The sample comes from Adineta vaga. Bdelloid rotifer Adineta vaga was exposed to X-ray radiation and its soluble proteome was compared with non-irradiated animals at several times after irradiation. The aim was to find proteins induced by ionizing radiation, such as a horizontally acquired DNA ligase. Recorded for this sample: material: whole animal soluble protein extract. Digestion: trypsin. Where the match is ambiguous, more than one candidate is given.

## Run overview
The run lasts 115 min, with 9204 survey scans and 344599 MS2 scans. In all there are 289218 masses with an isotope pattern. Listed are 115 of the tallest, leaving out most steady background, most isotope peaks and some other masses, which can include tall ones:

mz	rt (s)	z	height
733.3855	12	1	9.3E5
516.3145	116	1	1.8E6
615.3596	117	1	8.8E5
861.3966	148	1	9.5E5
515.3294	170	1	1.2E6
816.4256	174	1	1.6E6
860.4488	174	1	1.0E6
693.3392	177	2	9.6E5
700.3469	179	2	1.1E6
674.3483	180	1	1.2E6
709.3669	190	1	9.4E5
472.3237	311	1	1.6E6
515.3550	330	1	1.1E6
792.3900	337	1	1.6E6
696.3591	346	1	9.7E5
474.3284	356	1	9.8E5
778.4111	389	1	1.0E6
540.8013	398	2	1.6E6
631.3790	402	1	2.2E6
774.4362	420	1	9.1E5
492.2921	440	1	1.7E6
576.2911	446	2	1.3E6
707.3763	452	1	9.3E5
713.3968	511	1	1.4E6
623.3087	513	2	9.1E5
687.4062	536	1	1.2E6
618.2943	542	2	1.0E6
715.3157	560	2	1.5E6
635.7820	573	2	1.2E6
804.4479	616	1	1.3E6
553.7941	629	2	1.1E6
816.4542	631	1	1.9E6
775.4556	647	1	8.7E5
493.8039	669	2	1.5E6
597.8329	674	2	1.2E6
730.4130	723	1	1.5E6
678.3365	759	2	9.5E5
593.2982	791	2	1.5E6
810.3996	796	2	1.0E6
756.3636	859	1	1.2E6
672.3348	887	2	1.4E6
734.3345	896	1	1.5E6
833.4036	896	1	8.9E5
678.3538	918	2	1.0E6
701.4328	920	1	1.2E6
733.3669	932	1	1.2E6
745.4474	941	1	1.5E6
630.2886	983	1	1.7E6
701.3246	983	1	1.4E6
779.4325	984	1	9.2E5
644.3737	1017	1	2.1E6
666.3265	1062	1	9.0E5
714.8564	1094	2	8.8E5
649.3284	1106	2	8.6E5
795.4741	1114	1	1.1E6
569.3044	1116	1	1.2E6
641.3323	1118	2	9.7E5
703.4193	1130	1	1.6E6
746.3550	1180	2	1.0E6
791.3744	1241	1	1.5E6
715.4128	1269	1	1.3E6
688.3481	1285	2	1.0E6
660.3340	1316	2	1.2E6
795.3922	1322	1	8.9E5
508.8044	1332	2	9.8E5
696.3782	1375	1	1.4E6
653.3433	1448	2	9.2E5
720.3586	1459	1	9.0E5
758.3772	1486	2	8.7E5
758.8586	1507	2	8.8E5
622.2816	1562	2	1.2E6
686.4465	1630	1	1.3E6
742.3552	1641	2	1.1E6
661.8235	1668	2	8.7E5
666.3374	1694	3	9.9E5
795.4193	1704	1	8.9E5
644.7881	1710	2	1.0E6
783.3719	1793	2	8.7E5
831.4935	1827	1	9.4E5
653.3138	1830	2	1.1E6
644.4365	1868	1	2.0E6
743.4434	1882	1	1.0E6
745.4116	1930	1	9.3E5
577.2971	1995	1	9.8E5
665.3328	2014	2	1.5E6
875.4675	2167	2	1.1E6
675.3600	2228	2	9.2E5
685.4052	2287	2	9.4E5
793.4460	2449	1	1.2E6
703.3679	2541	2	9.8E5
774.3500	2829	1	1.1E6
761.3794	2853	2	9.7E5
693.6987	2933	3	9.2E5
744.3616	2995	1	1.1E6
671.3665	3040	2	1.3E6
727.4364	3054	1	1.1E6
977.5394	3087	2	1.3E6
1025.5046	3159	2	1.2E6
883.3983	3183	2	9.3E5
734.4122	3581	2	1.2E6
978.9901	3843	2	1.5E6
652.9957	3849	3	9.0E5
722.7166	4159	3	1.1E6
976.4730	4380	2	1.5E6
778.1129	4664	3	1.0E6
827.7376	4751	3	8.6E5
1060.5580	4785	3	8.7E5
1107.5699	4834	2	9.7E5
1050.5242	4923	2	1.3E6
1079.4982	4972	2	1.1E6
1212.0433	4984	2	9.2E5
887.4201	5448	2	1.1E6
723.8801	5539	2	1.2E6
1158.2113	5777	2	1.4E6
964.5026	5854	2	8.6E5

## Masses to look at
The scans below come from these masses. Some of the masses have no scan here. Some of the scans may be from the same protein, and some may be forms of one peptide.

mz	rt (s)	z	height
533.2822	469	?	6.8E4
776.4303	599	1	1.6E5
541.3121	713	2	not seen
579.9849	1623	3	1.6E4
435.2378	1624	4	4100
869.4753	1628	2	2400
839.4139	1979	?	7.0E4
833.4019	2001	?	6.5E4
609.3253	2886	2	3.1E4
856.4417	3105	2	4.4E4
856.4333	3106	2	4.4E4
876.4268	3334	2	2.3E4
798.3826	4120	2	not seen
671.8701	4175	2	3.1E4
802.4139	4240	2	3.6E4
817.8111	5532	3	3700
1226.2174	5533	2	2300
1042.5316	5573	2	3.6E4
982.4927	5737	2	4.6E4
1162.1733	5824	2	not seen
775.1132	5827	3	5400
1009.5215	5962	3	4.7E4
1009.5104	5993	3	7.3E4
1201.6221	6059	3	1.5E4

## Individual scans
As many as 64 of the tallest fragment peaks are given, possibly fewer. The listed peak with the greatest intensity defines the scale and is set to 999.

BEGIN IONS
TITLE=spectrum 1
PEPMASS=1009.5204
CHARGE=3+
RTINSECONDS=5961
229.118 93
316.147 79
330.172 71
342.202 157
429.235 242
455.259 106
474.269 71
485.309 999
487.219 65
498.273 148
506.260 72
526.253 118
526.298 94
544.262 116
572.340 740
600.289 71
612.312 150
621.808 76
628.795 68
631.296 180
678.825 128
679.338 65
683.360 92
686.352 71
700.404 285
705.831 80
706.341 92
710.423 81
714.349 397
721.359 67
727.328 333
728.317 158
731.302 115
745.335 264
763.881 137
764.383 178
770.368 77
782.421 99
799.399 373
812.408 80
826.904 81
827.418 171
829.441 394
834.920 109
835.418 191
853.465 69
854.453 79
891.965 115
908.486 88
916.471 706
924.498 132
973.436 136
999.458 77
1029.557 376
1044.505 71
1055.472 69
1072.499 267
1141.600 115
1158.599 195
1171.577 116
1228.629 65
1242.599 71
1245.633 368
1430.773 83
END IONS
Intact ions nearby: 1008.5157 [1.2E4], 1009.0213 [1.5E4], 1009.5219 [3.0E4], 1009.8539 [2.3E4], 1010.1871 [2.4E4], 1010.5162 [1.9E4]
Ions assigned: 485.309 y4, 572.340 y5 +S, 700.404 y6 +Q, 829.441 y7 +E, 916.471 y8 +S, 1029.557 y9 +I, 1158.599 y10 +E, 1245.633 y11 +S, 1141.600 y22++, 229.118 b2 +DL, 342.202 b3 +L, 429.235 b4 +S, 544.262 b5 +D, 631.296 b6 +S, 745.335 b7 +N, 973.436 b9 +PM, 1072.499 b10 +V, 1171.577 b11 +V, 1242.599 b12 +A, 812.408 y7-NH3, 526.253 b5-H2O, 727.328 b7-H2O, 728.317 b7-NH3, 1055.472 b10-NH3, 1044.505 a10, 498.273 int(PMVVA)
ID: DLLSDSNPMVVANAVAALSEISEQSPQIK
Posterior probability: 0.99
Close rivals: none
Source protein: a variant or close relative of AP complex subunit beta (EDS130_LOCUS4006, A0A813RH00, Adineta ricciae)

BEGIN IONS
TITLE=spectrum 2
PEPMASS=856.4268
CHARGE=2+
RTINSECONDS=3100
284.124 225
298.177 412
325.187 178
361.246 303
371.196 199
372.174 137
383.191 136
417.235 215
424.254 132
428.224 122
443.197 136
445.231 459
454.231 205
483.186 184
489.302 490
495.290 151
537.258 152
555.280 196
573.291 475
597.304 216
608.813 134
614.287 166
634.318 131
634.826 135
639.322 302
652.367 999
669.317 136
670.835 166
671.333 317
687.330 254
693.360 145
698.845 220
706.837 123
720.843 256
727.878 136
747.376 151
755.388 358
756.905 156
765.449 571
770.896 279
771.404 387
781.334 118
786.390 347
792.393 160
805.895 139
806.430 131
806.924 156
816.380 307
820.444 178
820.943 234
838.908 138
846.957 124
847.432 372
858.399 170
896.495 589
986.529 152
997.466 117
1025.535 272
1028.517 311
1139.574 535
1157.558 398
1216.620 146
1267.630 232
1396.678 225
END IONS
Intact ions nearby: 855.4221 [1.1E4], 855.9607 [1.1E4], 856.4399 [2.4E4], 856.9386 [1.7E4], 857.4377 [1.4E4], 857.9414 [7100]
Ions assigned: 361.246 y3 +TIK, 489.302 y4 +Q, 652.367 y5 +Y, 765.449 y6 +L, 896.495 y7 +M, 1025.535 y8 +E, 1139.574 y9 +N, 1267.630 y10 +Q, 634.318 y10++, 1396.678 y11 +E, 698.845 y11++, 755.388 y12++ +I, 805.895 y13++ +T, 445.231 b4, 573.291 b5 +Q, 687.330 b6 +N, 816.380 b7 +E, 298.177 b3-H2O, 555.280 b5-H2O, 669.317 b6-H2O, 417.235 a4, 847.432 precursor-H2O++
ID: TTIEQNEMLYQTIK
Posterior probability: 0.90
Close rivals: none
Source protein: a variant or close relative of AP complex subunit beta (EDS130_LOCUS4006, A0A813RH00, Adineta ricciae)

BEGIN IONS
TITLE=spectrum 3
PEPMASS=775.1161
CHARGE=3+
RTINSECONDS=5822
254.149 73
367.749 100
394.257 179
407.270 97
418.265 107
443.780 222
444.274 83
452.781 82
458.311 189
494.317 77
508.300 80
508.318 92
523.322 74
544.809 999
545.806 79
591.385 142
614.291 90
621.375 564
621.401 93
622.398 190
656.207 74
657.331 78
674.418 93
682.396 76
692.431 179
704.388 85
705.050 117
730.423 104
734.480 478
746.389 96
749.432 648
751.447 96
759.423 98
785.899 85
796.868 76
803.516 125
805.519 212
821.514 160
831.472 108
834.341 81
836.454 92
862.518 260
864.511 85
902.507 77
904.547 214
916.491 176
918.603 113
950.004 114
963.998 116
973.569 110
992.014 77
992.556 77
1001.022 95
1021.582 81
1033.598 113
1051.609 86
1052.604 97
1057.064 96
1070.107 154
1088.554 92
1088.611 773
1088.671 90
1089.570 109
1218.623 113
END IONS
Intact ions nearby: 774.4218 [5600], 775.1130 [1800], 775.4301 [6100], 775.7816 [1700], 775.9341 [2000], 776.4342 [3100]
Ions assigned: 458.311 y4, 621.375 y5 +Y, 749.432 y6 +Q, 862.518 y7 +I, 1088.611 y9 +PE, 544.809 y9++, 1021.582 y18++, 1070.107 y19++ +P, 591.385 b6, 692.431 b7 +T, 805.519 b8 +L, 918.603 b9 +L, 674.418 b7-H2O, 1088.671 b11-H2O, 621.401 int(PPLVTL)
ID: LAPPLVTLLSTEPEIQYVALR
Posterior probability: 0.99
Close rivals: none
Source protein: a variant or close relative of AP complex subunit beta (EDS130_LOCUS4006, A0A813RH00, Adineta ricciae)

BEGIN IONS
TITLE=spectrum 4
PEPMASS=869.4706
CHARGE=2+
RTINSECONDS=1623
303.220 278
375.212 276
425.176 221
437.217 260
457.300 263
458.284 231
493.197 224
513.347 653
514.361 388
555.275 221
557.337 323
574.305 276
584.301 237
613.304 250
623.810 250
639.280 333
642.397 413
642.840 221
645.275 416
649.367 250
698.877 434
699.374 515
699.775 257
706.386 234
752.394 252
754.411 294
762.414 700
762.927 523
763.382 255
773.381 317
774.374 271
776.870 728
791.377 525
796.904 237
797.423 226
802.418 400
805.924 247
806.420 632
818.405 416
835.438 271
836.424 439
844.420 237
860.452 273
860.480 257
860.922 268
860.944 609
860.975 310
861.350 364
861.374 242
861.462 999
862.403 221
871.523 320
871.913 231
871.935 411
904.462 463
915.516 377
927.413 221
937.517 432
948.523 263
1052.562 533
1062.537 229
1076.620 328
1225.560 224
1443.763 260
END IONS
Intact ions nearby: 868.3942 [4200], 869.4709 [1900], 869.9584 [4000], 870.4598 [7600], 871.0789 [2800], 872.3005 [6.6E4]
Ions assigned: 513.347 y4, 642.397 y5 +E, 802.418 y6 +C[Carbamidomethyl], 915.516 y7 +L, 1052.562 y8 +H, 762.414 y12++, 557.337 b5, 613.304 b10++, 806.420 b7-NH3, 860.452 precursor-H2O++, 860.944 precursor-NH3++
ID: VDKITEHLC[Carbamidomethyl]EPLRK
Posterior probability: 0.99
Close rivals: none
Source protein: a variant or close relative of AP complex subunit beta (EDS130_LOCUS4006, A0A813RH00, Adineta ricciae)

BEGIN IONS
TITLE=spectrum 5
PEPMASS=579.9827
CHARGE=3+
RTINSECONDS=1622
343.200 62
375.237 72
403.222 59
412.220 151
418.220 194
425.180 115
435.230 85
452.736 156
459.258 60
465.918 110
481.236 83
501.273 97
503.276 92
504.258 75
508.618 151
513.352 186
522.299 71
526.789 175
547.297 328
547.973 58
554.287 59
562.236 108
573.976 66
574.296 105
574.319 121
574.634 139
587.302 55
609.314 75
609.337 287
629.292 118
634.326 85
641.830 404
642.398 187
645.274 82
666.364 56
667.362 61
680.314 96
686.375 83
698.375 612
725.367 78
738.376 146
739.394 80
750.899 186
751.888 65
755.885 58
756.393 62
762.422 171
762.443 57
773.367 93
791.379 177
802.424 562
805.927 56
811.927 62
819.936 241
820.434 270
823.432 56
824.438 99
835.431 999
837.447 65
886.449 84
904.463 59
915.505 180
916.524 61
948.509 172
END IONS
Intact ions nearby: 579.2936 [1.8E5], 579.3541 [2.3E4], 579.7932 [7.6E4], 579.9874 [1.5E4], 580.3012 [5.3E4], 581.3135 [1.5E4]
The same neutral mass as scan 4, at another charge and at about the same time. The peaks in common include scan 4's y4, y5, y6, y7 and y12++.
Ions assigned: 513.352 y4, 642.398 y5 +E, 802.424 y6 +C[Carbamidomethyl], 915.505 y7 +L, 526.789 y8++ +H, 641.830 y10++ +TE, 698.375 y11++ +I, 465.918 y11+++, 762.422 y12++ +K, 508.618 y12+++, 819.936 y13++ +D, 343.200 b3 +VDK, 686.375 b6 +ITE, 823.432 b7 +H, 412.220 b7++, 573.976 precursor-H2O+++, 820.434 y13++ iso1
ID: VDKITEHLC[Carbamidomethyl]EPLRK
Posterior probability: 0.99
Close rivals: none
Source protein: a variant or close relative of AP complex subunit beta (EDS130_LOCUS4006, A0A813RH00, Adineta ricciae)

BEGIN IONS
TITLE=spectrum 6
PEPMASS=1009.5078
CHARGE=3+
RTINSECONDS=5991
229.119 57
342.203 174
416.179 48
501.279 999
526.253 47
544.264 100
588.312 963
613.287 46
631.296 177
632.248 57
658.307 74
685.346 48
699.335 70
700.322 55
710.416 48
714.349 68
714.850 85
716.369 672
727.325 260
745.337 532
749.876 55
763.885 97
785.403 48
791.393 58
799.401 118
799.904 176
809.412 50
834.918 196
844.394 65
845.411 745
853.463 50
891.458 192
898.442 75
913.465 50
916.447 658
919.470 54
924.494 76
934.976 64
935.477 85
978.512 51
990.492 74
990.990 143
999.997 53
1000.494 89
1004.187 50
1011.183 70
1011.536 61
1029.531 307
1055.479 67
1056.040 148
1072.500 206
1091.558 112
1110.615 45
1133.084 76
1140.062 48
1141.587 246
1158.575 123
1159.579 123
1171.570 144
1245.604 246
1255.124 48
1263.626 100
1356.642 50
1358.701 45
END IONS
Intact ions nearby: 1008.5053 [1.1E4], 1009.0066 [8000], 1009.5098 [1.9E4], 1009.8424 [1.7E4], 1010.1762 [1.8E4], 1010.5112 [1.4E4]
Ions assigned: 501.279 y4, 588.312 y5 +S, 716.369 y6 +Q, 845.411 y7 +E, 916.447 y8 +A, 1029.531 y9 +I, 1158.575 y10 +E, 1245.604 y11 +S, 1358.701 y12 +L, 1141.587 y22++, 229.119 b2 +DL, 342.203 b3 +I, 544.264 b5 +SD, 631.296 b6 +S, 745.337 b7 +N, 1072.500 b10 +PMV, 1171.570 b11 +V, 1356.642 b13 +AN, 699.335 y6-NH3, 898.442 y8-H2O, 1011.536 y9-H2O, 919.470 y18-H2O++, 1133.084 y22-NH3++, 526.253 b5-H2O, 613.287 b6-H2O, 727.325 b7-H2O, 1055.479 b10-NH3, 416.179 int(AEQS), 1159.579 y10 iso1
ID: DLISDSNPMVVANAVAALSEIAEQSPQTR
Posterior probability: 0.99
Close rivals: none
Source protein: a variant or close relative of AP complex subunit beta (EDS130_LOCUS4006, A0A813RH00, Adineta ricciae)

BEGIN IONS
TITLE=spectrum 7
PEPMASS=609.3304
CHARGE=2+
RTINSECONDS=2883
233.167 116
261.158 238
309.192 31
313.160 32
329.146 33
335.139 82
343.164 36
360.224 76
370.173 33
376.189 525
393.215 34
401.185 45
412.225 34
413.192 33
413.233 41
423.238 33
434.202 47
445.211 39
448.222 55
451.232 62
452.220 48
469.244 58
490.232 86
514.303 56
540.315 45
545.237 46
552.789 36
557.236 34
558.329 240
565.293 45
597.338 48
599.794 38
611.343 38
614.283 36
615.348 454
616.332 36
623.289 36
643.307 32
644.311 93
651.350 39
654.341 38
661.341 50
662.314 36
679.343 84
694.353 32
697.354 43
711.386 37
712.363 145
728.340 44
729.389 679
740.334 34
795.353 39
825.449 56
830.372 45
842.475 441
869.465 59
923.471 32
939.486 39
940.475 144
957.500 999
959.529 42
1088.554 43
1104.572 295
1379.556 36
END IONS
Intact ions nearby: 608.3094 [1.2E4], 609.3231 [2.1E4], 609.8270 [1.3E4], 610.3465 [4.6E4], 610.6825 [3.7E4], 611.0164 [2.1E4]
Ions assigned: 360.224 y3 +VNK, 558.329 y5 +PT, 615.348 y6 +G, 729.389 y7 +N, 842.475 y8 +L, 1104.572 y10 +FD, 552.789 y10++, 261.158 b2 +IF, 376.189 b3 +D, 957.500 b9, 540.315 y5-H2O, 597.338 y6-H2O, 711.386 y7-H2O, 712.363 y7-NH3, 825.449 y8-NH3, 413.233 y8-NH3++, 643.307 b6-NH3, 939.486 b9-H2O, 940.475 b9-NH3, 233.167 a2, 343.164 int(DLN), 370.173 int(NGPT), 490.232 int(FDLN)
ID: IFDLNGPTVNK
Posterior probability: 0.99
Close rivals: none
Source protein: a variant or close relative of AP complex subunit beta (EDS130_LOCUS4006, A0A813RH00, Adineta ricciae)

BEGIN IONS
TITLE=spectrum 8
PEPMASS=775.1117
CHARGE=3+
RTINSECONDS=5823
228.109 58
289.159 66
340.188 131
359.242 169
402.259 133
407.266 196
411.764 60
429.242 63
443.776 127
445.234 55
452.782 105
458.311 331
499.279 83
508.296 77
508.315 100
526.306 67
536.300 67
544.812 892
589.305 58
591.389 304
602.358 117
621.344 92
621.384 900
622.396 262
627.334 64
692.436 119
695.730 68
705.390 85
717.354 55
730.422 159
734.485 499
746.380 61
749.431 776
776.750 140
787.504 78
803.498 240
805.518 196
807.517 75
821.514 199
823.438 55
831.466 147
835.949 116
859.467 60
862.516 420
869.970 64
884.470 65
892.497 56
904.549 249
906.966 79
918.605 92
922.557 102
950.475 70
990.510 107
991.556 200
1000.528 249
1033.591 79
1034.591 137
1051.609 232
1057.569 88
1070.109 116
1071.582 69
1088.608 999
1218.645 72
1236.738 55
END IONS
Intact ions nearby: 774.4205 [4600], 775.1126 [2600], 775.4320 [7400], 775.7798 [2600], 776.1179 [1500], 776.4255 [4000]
Same precursor as scan 3 and at about the same time. The peaks in common include that scan's b9, y4, y5, y6, y7, y9, y9++ and y19++.
Ions assigned: 359.242 y3 +ALR, 458.311 y4 +V, 621.384 y5 +Y, 749.431 y6 +Q, 862.516 y7 +I, 991.556 y8 +E, 1088.608 y9 +P, 544.812 y9++, 1070.109 y19++, 591.389 b6, 692.436 b7 +T, 805.518 b8 +L, 918.605 b9 +L, 1071.582 y9-NH3, 536.300 y9-NH3++, 787.504 b8-H2O, 340.188 int(PEI), 407.266 int(PPLV), 508.315 int(PPLVT)
ID: LAPPLVTLLSTEPEIQYVALR
Posterior probability: 0.99
Close rivals: none
Source protein: a variant or close relative of AP complex subunit beta (EDS130_LOCUS4006, A0A813RH00, Adineta ricciae)

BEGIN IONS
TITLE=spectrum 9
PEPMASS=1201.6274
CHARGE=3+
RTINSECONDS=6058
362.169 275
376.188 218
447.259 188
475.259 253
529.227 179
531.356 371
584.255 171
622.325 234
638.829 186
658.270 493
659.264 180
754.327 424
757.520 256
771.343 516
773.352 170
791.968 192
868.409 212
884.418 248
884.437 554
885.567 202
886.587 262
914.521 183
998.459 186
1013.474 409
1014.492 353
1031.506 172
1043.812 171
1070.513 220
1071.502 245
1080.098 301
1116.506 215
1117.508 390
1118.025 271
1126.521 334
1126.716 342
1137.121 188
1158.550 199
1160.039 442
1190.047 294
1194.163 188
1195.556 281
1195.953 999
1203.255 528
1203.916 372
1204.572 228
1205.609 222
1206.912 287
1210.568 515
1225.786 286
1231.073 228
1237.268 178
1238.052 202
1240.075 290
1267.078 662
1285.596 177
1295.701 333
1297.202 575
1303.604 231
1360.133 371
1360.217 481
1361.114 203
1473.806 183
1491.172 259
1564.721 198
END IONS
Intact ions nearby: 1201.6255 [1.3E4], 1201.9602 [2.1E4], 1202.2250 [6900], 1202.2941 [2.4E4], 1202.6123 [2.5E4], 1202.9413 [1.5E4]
Ions assigned: 531.356 y5, 757.520 y7 +LL, 885.567 y8 +Q, 1126.716 y10 +QL, 1225.786 y11 +V, 1137.121 y20++, 1295.701 y23++ +GFL, 1360.217 y24++ +E, 529.227 b5, 658.270 b6 +E, 771.343 b7 +L, 884.437 b8 +L, 1013.474 b9 +E, 1070.513 b10 +G, 754.327 b7-NH3, 1116.506 b20-H2O++, 1195.953 precursor-NH3+++, 376.188 int(FLD)
ID: IDNADELLEGFLDGFKDENNQVQLQLLTAIVK
Posterior probability: 0.90
Close rivals: none
Source protein: a variant or close relative of AP complex subunit beta (EDS130_LOCUS4006, A0A813RH00, Adineta ricciae)

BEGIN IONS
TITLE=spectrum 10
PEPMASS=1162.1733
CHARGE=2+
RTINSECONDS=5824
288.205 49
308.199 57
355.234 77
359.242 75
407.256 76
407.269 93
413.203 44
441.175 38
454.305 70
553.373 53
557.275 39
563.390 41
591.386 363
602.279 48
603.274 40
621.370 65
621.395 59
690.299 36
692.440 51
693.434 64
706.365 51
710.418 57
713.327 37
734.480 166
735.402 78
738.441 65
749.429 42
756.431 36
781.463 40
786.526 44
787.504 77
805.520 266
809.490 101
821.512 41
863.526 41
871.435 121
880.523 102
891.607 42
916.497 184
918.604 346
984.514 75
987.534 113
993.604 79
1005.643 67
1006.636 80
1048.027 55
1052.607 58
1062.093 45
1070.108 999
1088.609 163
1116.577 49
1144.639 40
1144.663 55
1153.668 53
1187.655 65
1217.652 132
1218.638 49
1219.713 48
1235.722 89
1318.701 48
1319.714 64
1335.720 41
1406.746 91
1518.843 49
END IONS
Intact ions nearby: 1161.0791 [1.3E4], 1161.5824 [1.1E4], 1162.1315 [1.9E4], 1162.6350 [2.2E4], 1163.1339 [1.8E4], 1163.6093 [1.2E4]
Same neutral mass as scan 3, at another charge and at about the same time. Shared peaks include that scan's b6, b7, b8, b9, y5, y6, y9 and y19++.
Ions assigned: 288.205 y2 +LR, 359.242 y3 +A, 621.370 y5 +YV, 749.429 y6 +Q, 1088.609 y9 +PEI, 1217.652 y10 +E, 1318.701 y11 +T, 1518.843 y13 +LS, 916.497 y16++ +VTL, 1070.108 y19++ +PPL, 591.386 b6, 692.440 b7 +T, 805.520 b8 +L, 918.604 b9 +L, 1005.643 b10 +S, 1235.722 b12 +TE, 787.504 b8-H2O, 563.390 a6, 1153.668 precursor-NH3++, 308.199 int(PPL), 621.395 int(PPLVTL), 1319.714 y11 iso1
ID: LAPPLVTLLSTEPEIQYVALR
Posterior probability: 0.99
Close rivals: none
Source protein: a variant or close relative of AP complex subunit beta (EDS130_LOCUS4006, A0A813RH00, Adineta ricciae)

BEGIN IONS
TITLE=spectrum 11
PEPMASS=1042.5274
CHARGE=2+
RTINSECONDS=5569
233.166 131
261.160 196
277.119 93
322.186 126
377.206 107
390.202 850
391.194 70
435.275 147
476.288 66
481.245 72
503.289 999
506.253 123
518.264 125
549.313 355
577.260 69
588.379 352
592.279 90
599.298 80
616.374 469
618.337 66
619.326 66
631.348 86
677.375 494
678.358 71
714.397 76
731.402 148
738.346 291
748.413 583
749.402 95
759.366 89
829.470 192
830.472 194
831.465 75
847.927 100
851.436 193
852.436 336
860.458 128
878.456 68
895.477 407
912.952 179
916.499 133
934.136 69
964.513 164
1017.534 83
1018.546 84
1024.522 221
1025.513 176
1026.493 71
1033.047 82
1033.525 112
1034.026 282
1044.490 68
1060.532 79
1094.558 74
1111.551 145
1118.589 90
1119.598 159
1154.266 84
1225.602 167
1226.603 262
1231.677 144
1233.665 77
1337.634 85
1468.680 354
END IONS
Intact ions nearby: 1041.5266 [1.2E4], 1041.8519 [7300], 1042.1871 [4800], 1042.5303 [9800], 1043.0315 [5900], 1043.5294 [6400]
Ions assigned: 322.186 y2 +FR, 435.275 y3 +L, 549.313 y4 +N, 677.375 y5 +Q, 748.413 y6 +A, 895.477 y7 +F, 1024.522 y8 +E, 1111.551 y9 +S, 1225.602 y10 +N, 1468.680 y12 +DQ, 847.927 y14++ +LI, 261.160 b2 +FL, 390.202 b3 +E, 503.289 b4 +L, 616.374 b5 +I, 731.402 b6 +D, 1060.532 b9 +QNS, 878.456 y7-NH3, 233.166 a2, 588.379 a5, 1033.525 precursor-H2O++, 1034.026 precursor-NH3++, 277.119 int(EF)
ID: FLELIDQNSEFAQNLFR
Posterior probability: 0.99
Close rivals: none
Source protein: a variant or close relative of AP complex subunit beta (EDS130_LOCUS4006, A0A813RH00, Adineta ricciae)

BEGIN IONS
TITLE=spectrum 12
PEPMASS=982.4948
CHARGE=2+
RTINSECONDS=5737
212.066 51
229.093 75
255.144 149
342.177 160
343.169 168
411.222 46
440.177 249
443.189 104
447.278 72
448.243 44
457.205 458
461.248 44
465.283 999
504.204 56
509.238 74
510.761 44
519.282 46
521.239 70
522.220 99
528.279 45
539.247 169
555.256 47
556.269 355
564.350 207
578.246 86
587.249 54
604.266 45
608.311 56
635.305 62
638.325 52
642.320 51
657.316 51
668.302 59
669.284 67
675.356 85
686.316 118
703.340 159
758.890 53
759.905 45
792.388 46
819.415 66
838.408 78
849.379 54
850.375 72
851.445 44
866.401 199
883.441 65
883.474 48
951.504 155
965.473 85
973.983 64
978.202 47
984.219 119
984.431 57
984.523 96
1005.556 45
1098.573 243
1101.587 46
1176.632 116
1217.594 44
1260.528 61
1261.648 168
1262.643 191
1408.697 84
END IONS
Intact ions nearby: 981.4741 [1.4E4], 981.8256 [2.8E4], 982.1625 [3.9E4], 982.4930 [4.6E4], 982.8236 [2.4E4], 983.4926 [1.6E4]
Ions assigned: 255.144 y2 +HV, 465.283 y4 +PI, 564.350 y5 +V, 951.504 y8 +NC[Carbamidomethyl]I, 1098.573 y9 +F, 1261.648 y10 +Y, 1408.697 y11 +F, 229.093 b2 +NN, 342.177 b3 +L, 457.205 b4 +D, 556.269 b5 +V, 703.340 b6 +F, 866.401 b7 +Y, 212.066 b2-NH3, 440.177 b4-NH3, 539.247 b5-NH3, 686.316 b6-NH3, 849.379 b7-NH3, 528.279 a5, 838.408 a7, 973.983 precursor-NH3++, 1262.643 y10 iso1
ID: NNLDVFYFNC[Carbamidomethyl]IVPIHV
Posterior probability: 0.99
Close rivals: none
Source protein: a variant or close relative of AP complex subunit beta (EDS130_LOCUS4006, A0A813RH00, Adineta ricciae)

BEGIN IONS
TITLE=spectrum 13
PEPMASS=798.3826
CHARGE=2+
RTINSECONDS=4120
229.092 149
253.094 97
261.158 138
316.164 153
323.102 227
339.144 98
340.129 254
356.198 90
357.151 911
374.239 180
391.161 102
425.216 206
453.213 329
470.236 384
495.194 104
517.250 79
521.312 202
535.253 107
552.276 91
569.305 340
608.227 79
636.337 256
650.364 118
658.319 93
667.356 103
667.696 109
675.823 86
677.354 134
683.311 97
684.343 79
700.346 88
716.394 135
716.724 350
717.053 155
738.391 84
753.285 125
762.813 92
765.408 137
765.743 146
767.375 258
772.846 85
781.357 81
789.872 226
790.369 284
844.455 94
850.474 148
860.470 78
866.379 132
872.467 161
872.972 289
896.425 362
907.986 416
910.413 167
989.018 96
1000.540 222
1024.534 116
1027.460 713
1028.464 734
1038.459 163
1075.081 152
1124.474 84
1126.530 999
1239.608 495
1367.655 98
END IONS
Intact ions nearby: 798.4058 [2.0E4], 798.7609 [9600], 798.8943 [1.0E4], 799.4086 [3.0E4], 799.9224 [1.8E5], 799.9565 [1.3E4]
Ions assigned: 261.158 y2 +NK, 374.239 y3 +I, 521.312 y4 +F, 636.337 y5 +D, 767.375 y6 +M, 896.425 y7 +E, 1027.460 y8 +M, 1126.530 y9 +V, 1239.608 y10 +I, 1367.655 y11 +Q, 684.343 y11++, 229.092 b2 +NN, 357.151 b3 +Q, 470.236 b4 +I, 569.305 b5 +V, 700.346 b6 +M, 675.823 y11-NH3++, 339.144 b3-H2O, 340.129 b3-NH3, 453.213 b4-NH3, 552.276 b5-NH3, 683.311 b6-NH3, 789.872 precursor-NH3++, 790.369 precursor-NH3++ iso1, 1028.464 y8 iso1
ID: NNQIVMEMDFINK
Posterior probability: 0.99
Close rivals: none
Source protein: a variant or close relative of AP complex subunit beta (EDS130_LOCUS4006, A0A813RH00, Adineta ricciae)

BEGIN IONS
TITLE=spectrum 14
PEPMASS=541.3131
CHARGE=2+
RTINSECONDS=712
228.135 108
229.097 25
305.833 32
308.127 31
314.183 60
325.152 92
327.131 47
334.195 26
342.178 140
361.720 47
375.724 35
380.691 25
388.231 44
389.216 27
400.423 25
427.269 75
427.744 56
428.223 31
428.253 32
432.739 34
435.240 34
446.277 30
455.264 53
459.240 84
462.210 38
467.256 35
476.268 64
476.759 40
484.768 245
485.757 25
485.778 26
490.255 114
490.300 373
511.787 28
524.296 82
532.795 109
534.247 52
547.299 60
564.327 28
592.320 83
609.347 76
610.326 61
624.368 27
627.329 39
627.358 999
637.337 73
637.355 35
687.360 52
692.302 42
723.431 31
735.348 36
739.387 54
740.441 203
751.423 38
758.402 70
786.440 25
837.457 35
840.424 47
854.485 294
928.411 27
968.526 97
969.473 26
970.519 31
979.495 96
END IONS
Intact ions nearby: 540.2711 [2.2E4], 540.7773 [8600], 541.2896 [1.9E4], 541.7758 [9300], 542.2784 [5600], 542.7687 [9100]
Ions assigned: 490.300 y4, 627.358 y5 +H, 314.183 y5++, 740.441 y6 +I, 854.485 y7 +N, 427.744 y7++, 968.526 y8 +N, 484.768 y8++, 228.135 b2 +LN, 342.178 b3 +N, 455.264 b4 +I, 592.320 b5 +H, 609.347 y5-H2O, 610.326 y5-NH3, 361.720 y6-H2O++, 837.457 y7-NH3, 325.152 b3-NH3, 427.269 a4, 564.327 a5, 532.795 precursor-NH3++
ID: LNNIHTITR
Posterior probability: 0.99
Close rivals: none
Source protein: a variant or close relative of AP complex subunit beta (EDS130_LOCUS4006, A0A813RH00, Adineta ricciae)

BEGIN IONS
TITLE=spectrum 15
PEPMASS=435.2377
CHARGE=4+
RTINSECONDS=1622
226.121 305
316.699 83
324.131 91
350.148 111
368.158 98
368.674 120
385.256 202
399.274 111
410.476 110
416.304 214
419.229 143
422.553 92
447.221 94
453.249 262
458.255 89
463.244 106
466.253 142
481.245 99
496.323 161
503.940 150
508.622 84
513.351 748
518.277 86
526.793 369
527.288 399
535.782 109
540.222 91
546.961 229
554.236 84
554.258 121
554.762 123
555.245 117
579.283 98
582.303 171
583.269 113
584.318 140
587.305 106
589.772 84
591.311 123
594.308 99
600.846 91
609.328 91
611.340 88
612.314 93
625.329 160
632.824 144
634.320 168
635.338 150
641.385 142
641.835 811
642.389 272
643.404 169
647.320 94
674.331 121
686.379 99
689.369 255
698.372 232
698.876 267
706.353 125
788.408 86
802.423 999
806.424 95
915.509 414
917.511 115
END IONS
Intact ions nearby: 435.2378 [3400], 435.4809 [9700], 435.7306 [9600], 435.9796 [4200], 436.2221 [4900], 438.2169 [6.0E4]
Same neutral mass as scan 5, at another charge and at about the same time. The peaks in common include that scan's y4, y5, y6, y7, y8++, y10++, y11++ and y12+++.
Ions assigned: 416.304 y3 +LRK, 513.351 y4 +P, 642.389 y5 +E, 802.423 y6 +C[Carbamidomethyl], 915.509 y7 +L, 458.255 y7++, 526.793 y8++ +H, 591.311 y9++ +E, 641.835 y10++ +T, 698.372 y11++ +I, 508.622 y12+++ +K, 546.961 y13+++ +D, 410.476 y13++++, 686.379 b6, 399.274 y3-NH3, 496.323 y4-NH3, 518.277 y8-NH3++, 582.303 y9-H2O++, 632.824 y10-H2O++, 689.369 y11-H2O++, 350.148 int(TEH-H2O), 368.158 int(TEH), 481.245 int(ITEH), 540.222 int(EHLC[Carbamidomethyl]), 698.876 y11++ iso1
ID: VDKITEHLC[Carbamidomethyl]EPLRK
Posterior probability: 0.99
Close rivals: none
Source protein: a variant or close relative of AP complex subunit beta (EDS130_LOCUS4006, A0A813RH00, Adineta ricciae)

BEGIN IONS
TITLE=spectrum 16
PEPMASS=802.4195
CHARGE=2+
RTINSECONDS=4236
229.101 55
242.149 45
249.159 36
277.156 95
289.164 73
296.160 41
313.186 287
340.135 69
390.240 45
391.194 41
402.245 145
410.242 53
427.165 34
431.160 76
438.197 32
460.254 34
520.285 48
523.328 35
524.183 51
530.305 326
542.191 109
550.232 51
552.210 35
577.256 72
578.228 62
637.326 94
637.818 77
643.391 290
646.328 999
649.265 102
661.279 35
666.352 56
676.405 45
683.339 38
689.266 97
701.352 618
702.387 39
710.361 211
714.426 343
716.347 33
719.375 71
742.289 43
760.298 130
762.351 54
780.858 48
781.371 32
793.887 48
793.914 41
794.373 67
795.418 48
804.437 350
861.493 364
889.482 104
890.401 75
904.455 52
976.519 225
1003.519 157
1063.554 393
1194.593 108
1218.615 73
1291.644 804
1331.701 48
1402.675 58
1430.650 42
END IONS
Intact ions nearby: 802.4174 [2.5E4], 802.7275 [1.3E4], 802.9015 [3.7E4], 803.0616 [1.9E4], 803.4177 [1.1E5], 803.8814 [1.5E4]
Ions assigned: 289.164 y2 +NR, 402.245 y3 +L, 530.305 y4 +Q, 643.391 y5 +L, 714.426 y6 +A, 861.493 y7 +F, 976.519 y8 +D, 1063.554 y9 +S, 1194.593 y10 +M, 1291.644 y11 +P, 646.328 y11++, 710.361 y12++ +Q, 313.186 b3 +ALQ, 410.242 b4 +P, 890.401 b8, 637.326 y11-H2O++, 637.818 y11-NH3++, 1402.675 y12-NH3, 701.352 y12-H2O++, 296.160 b3-NH3, 793.914 precursor-NH3++, 229.101 int(PM), 242.149 int(LQ), 431.160 int(PMSD), 460.254 int(FALQ), 578.228 int(PMSDF), 649.265 int(PMSDFA)
ID: ALQPMSDFALQLNR
Posterior probability: 0.99
Close rivals: none
Source protein: a variant or close relative of AP complex subunit beta (EDS130_LOCUS4006, A0A813RH00, Adineta ricciae)

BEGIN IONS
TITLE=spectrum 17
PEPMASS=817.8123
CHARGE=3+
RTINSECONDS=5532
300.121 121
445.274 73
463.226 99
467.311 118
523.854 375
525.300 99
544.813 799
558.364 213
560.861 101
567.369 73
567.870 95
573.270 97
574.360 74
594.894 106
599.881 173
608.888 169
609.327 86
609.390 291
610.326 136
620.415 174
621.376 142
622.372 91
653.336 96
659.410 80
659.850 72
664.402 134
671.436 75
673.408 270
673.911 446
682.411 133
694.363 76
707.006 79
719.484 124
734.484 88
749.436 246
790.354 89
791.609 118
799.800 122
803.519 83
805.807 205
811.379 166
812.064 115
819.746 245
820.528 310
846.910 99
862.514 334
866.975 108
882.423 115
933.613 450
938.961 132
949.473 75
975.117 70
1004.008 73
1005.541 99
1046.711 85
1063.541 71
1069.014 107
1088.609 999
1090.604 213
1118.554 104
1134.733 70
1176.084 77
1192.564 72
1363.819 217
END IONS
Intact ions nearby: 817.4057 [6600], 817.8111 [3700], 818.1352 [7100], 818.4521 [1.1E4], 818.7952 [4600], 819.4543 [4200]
Relative to scan 10, this peptide measures about 128.08 Da heavier. Shared peaks include scan 10's y5, y6 and y9. Moved by the same mass: scan 10's b6 to 719.484 (b7 here), b7 to 820.528 (b8 here), b8 to 933.613 (b9 here), b9 to 1046.711 (b10 here), b12 to 1363.819 (b13 here).
Ions assigned: 621.376 y5, 749.436 y6 +Q, 862.514 y7 +I, 1088.609 y9 +PE, 544.813 y9++, 609.327 y10++ +E, 659.850 y11++ +T, 866.975 y15++, 620.415 b6, 719.484 b7 +V, 820.528 b8 +T, 933.613 b9 +L, 467.311 b9++, 1046.711 b10 +L, 523.854 b10++, 567.369 b11++ +S, 1363.819 b13 +TE, 682.411 b13++, 694.363 y12-H2O++, 558.364 b11-H2O++, 608.888 b12-H2O++, 609.390 b12-NH3++, 673.408 b13-H2O++, 673.911 b13-NH3++, 567.870 b11++ iso1
ID: KLAPPLVTLLSTEPEIQYVALR
Posterior probability: 0.99
Close rivals: none
Source protein: a variant or close relative of AP complex subunit beta (EDS130_LOCUS4006, A0A813RH00, Adineta ricciae)

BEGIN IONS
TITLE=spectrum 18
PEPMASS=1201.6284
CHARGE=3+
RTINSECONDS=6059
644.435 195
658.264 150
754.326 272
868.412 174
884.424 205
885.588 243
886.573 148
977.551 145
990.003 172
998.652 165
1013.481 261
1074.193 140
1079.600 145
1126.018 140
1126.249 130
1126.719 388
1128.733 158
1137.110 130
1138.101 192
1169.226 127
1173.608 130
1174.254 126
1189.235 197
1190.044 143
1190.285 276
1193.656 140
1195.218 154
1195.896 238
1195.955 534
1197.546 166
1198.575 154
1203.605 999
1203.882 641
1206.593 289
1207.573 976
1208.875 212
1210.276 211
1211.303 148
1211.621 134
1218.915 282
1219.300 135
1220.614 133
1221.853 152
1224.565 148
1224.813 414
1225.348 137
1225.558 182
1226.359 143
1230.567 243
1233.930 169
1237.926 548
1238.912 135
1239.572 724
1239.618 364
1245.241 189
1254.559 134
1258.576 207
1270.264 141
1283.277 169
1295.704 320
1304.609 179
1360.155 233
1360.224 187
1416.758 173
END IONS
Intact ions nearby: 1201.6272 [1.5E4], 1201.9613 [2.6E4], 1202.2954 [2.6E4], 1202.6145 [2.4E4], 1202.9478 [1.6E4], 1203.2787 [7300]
Same precursor as scan 9 and at about the same time. Shared peaks include scan 9's b6, b8, b9, y10, y20++, y23++ and y24++.
Ions assigned: 644.435 y6, 885.588 y8 +QL, 998.652 y9 +L, 1126.719 y10 +Q, 977.551 y17++, 1079.600 y19++ +GF, 1137.110 y20++ +D, 1193.656 y21++ +L, 1295.704 y23++ +GF, 1360.224 y24++ +E, 1416.758 y25++ +L, 658.264 b6, 884.424 b8 +LL, 1013.481 b9 +E, 754.326 b7-NH3, 1230.567 b22-NH3++, 1195.955 precursor-NH3+++
ID: IDNADELLEGFLDGFKDENNQVQLQLLTAIVK
Posterior probability: 0.90
Close rivals: none
Source protein: a variant or close relative of AP complex subunit beta (EDS130_LOCUS4006, A0A813RH00, Adineta ricciae)

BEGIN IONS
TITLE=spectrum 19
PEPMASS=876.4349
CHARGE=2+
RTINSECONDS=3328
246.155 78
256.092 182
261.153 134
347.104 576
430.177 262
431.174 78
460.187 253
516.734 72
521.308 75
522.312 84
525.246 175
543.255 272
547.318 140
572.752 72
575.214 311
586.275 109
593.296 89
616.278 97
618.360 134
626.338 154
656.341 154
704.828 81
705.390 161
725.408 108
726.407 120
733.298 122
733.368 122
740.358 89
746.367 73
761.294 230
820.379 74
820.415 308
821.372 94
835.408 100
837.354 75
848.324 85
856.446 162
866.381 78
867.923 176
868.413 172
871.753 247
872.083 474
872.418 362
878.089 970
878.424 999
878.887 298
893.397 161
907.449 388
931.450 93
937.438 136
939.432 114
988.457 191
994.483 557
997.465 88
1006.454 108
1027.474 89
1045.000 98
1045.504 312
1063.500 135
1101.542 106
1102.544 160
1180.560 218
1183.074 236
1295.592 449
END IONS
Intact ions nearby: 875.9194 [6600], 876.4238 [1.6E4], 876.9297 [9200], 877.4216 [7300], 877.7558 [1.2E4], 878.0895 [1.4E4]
Compared with scan 13, this peptide measures about 156.10 Da heavier. Recurring here: scan 13's y2, y4 and y8. Moved by the same mass: that scan's b4 to 626.338 (b5 here), b5 to 725.408 (b6 here), b6 to 856.446 (b7 here).
Ions assigned: 261.153 y2 +NK, 521.308 y4 +FI, 1027.474 y8, 626.338 b5, 725.408 b6 +V, 856.446 b7 +M, 616.278 b10++ +EMD, 746.367 b12++ +FI, 878.424 y7-H2O, 867.923 precursor-NH3++
ID: RNNQIVMEMDFINK
Posterior probability: 0.90
Close rivals: none
Source protein: a variant or close relative of AP complex subunit beta (EDS130_LOCUS4006, A0A813RH00, Adineta ricciae)

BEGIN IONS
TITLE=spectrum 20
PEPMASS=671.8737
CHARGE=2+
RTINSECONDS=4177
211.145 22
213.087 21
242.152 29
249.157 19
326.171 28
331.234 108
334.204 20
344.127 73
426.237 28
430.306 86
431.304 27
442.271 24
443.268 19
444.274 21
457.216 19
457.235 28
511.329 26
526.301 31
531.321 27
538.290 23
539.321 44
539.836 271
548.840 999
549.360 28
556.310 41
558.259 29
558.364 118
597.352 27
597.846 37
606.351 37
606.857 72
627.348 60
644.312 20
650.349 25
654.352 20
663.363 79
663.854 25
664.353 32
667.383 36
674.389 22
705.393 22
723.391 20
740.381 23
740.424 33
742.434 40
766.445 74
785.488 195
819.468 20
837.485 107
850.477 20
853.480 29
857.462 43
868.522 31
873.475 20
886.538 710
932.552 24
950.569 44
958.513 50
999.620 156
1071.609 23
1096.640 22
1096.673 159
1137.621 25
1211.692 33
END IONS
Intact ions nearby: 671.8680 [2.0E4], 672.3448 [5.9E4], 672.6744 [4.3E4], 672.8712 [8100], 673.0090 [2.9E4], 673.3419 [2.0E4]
Ions assigned: 430.306 y4, 558.364 y5 +Q, 785.488 y7 +NL, 886.538 y8 +T, 999.620 y9 +L, 1096.673 y10 +P, 548.840 y10++, 1211.692 y11 +D, 606.351 y11++, 344.127 b3 +MDP, 457.216 b4 +L, 558.259 b5 +T, 868.522 y8-H2O, 539.836 y10-H2O++, 597.352 y11-H2O++, 597.846 y11-NH3++, 663.363 precursor-NH3++, 211.145 int(PL), 213.087 int(DP), 242.152 int(LQ), 326.171 int(DPL), 426.237 int(PLTN), 539.321 int(PLTNL)
ID: MDPLTNLQIAVK
Posterior probability: 0.99
Close rivals: none
Source protein: a variant or close relative of AP complex subunit beta (EDS130_LOCUS4006, A0A813RH00, Adineta ricciae)

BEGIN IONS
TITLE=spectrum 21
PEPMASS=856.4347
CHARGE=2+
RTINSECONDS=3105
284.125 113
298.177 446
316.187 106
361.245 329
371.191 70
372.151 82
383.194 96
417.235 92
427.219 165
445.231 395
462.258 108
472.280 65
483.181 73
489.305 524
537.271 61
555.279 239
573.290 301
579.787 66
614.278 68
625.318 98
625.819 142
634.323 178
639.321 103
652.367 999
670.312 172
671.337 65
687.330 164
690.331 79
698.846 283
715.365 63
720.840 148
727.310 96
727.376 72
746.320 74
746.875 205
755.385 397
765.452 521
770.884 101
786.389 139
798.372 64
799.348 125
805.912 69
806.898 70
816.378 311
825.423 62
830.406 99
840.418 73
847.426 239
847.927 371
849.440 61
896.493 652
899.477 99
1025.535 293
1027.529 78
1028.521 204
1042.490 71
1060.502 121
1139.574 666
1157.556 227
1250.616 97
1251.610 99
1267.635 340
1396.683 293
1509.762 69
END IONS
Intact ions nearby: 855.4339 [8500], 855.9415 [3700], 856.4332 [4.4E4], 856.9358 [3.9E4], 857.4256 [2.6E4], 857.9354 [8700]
The same precursor as scan 2 and at about the same time. The peaks in common include scan 2's y8, y9, y10, y10++, y11, y11++, y12++ and y13++.
Ions assigned: 361.245 y3 +TIK, 489.305 y4 +Q, 652.367 y5 +Y, 765.452 y6 +L, 896.493 y7 +M, 1025.535 y8 +E, 1139.574 y9 +N, 1267.635 y10 +Q, 634.323 y10++, 1396.683 y11 +E, 698.846 y11++, 1509.762 y12 +I, 755.385 y12++, 805.912 y13++ +T, 316.187 b3 +TTI, 445.231 b4 +E, 573.290 b5 +Q, 687.330 b6 +N, 816.378 b7 +E, 1060.502 b9 +ML, 472.280 y4-NH3, 1250.616 y10-NH3, 625.318 y10-H2O++, 690.331 y11-NH3++, 746.875 y12-NH3++, 298.177 b3-H2O, 427.219 b4-H2O, 555.279 b5-H2O, 670.312 b6-NH3, 798.372 b7-H2O, 799.348 b7-NH3, 1042.490 b9-H2O, 417.235 a4, 847.426 precursor-H2O++, 847.927 precursor-NH3++, 371.191 int(IEQ), 372.151 int(EQN), 625.819 y10-H2O++ iso1, 1251.610 y10-NH3 iso1
ID: TTIEQNEMLYQTIK
Posterior probability: 0.99
Close rivals: none
Source protein: a variant or close relative of AP complex subunit beta (EDS130_LOCUS4006, A0A813RH00, Adineta ricciae)

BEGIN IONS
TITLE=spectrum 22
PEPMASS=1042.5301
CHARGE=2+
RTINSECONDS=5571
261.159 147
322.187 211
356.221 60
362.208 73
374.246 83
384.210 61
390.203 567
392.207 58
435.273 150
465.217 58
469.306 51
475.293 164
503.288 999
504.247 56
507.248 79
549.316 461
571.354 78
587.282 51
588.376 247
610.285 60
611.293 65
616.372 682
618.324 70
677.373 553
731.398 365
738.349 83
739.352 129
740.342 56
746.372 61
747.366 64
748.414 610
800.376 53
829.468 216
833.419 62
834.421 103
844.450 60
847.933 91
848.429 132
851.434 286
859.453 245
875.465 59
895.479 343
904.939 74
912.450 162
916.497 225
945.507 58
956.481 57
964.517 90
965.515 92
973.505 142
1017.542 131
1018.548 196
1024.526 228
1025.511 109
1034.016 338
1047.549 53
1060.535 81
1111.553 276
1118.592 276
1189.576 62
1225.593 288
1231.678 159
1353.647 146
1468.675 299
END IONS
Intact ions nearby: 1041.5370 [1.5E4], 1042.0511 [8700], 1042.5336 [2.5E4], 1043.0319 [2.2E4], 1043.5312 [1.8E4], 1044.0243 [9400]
Same precursor as scan 11 and at about the same time. The peaks in common include scan 11's y5, y6, y7, y8, y9, y10, y12 and y14++.
Ions assigned: 322.187 y2 +FR, 435.273 y3 +L, 549.316 y4 +N, 677.373 y5 +Q, 748.414 y6 +A, 895.479 y7 +F, 1024.526 y8 +E, 1111.553 y9 +S, 1225.593 y10 +N, 1353.647 y11 +Q, 1468.675 y12 +D, 847.933 y14++ +LI, 912.450 y15++ +E, 261.159 b2 +FL, 390.203 b3 +E, 503.288 b4 +L, 616.372 b5 +I, 731.398 b6 +D, 859.453 b7 +Q, 973.505 b8 +N, 1060.535 b9 +S, 1189.576 b10 +E, 504.247 y8-NH3++, 956.481 b8-NH3, 362.208 a3, 475.293 a4, 588.376 a5, 945.507 a8, 1034.016 precursor-NH3++, 356.221 int(LEL), 469.306 int(LELI), 848.429 y14++ iso1
ID: FLELIDQNSEFAQNLFR
Posterior probability: 0.99
Close rivals: none
Source protein: a variant or close relative of AP complex subunit beta (EDS130_LOCUS4006, A0A813RH00, Adineta ricciae)

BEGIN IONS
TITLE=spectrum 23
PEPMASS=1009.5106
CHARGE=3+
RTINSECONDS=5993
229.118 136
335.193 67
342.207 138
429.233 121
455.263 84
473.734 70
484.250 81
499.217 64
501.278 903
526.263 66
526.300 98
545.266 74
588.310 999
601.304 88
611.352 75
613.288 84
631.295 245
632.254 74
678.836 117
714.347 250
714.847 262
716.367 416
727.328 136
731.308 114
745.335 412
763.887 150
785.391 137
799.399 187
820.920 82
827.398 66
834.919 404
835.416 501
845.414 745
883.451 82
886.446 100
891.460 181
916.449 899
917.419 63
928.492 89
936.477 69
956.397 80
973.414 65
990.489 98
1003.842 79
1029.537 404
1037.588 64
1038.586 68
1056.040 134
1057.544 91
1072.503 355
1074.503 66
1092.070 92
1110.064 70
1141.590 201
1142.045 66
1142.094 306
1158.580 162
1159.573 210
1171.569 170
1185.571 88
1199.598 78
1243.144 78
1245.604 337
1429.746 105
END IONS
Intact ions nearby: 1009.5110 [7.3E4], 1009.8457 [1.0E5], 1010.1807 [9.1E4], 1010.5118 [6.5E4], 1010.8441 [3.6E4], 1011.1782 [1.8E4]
The same precursor as scan 6 and at about the same time. Recurring here: scan 6's y5, y6, y7, y8, y9, y10, y11 and y22++.
Ions assigned: 501.278 y4, 588.310 y5 +S, 716.367 y6 +Q, 845.414 y7 +E, 916.449 y8 +A, 1029.537 y9 +I, 1158.580 y10 +E, 1245.604 y11 +S, 1429.746 y13 +AL, 928.492 y18++, 1141.590 y22++, 229.118 b2 +DL, 342.207 b3 +I, 429.233 b4 +S, 631.295 b6 +DS, 745.335 b7 +N, 973.414 b9 +PM, 1072.503 b10 +V, 1171.569 b11 +V, 484.250 y4-NH3, 827.398 y7-H2O, 613.288 b6-H2O, 727.328 b7-H2O, 956.397 b9-NH3, 1003.842 precursor-NH3+++, 1142.094 y22++ iso1, 1159.573 y10 iso1
ID: DLISDSNPMVVANAVAALSEIAEQSPQTR
Posterior probability: 0.99
Close rivals: none
Source protein: a variant or close relative of AP complex subunit beta (EDS130_LOCUS4006, A0A813RH00, Adineta ricciae)

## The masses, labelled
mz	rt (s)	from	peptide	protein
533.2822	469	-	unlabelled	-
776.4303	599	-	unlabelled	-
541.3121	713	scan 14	LNNIHTITR	a variant or close relative of AP complex subunit beta (A0A813RH00)
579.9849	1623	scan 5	VDKITEHLC[Carbamidomethyl]EPLRK	a variant or close relative of AP complex subunit beta (A0A813RH00)
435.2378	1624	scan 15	VDKITEHLC[Carbamidomethyl]EPLRK	a variant or close relative of AP complex subunit beta (A0A813RH00)
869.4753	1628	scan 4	VDKITEHLC[Carbamidomethyl]EPLRK	a variant or close relative of AP complex subunit beta (A0A813RH00)
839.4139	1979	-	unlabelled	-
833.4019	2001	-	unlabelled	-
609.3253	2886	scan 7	IFDLNGPTVNK	a variant or close relative of AP complex subunit beta (A0A813RH00)
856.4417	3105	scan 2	TTIEQNEMLYQTIK	a variant or close relative of AP complex subunit beta (A0A813RH00)
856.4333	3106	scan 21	TTIEQNEMLYQTIK	a variant or close relative of AP complex subunit beta (A0A813RH00)
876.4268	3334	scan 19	RNNQIVMEMDFINK	a variant or close relative of AP complex subunit beta (A0A813RH00)
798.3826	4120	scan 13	NNQIVMEMDFINK	a variant or close relative of AP complex subunit beta (A0A813RH00)
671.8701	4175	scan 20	MDPLTNLQIAVK	a variant or close relative of AP complex subunit beta (A0A813RH00)
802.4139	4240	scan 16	ALQPMSDFALQLNR	a variant or close relative of AP complex subunit beta (A0A813RH00)
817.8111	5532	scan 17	KLAPPLVTLLSTEPEIQYVALR	a variant or close relative of AP complex subunit beta (A0A813RH00)
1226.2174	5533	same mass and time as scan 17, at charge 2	KLAPPLVTLLSTEPEIQYVALR	a variant or close relative of AP complex subunit beta (A0A813RH00)
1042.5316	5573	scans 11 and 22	FLELIDQNSEFAQNLFR	a variant or close relative of AP complex subunit beta (A0A813RH00)
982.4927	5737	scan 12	NNLDVFYFNC[Carbamidomethyl]IVPIHV	a variant or close relative of AP complex subunit beta (A0A813RH00)
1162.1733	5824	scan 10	LAPPLVTLLSTEPEIQYVALR	a variant or close relative of AP complex subunit beta (A0A813RH00)
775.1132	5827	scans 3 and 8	LAPPLVTLLSTEPEIQYVALR	a variant or close relative of AP complex subunit beta (A0A813RH00)
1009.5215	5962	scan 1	DLLSDSNPMVVANAVAALSEISEQSPQIK	a variant or close relative of AP complex subunit beta (A0A813RH00)
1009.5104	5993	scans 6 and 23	DLISDSNPMVVANAVAALSEIAEQSPQTR	a variant or close relative of AP complex subunit beta (A0A813RH00)
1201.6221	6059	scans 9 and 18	IDNADELLEGFLDGFKDENNQVQLQLLTAIVK	a variant or close relative of AP complex subunit beta (A0A813RH00)

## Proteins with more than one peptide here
- Scans 1, 2, 3, 4, 5, 6, 7, 8, 9, 10, 11, 12, 13, 14, 15, 16, 17, 18, 19, 20, 21, 22 and 23: 15 peptides of AP complex subunit beta (EDS130_LOCUS4006, A0A813RH00, Adineta ricciae) or of its close relatives.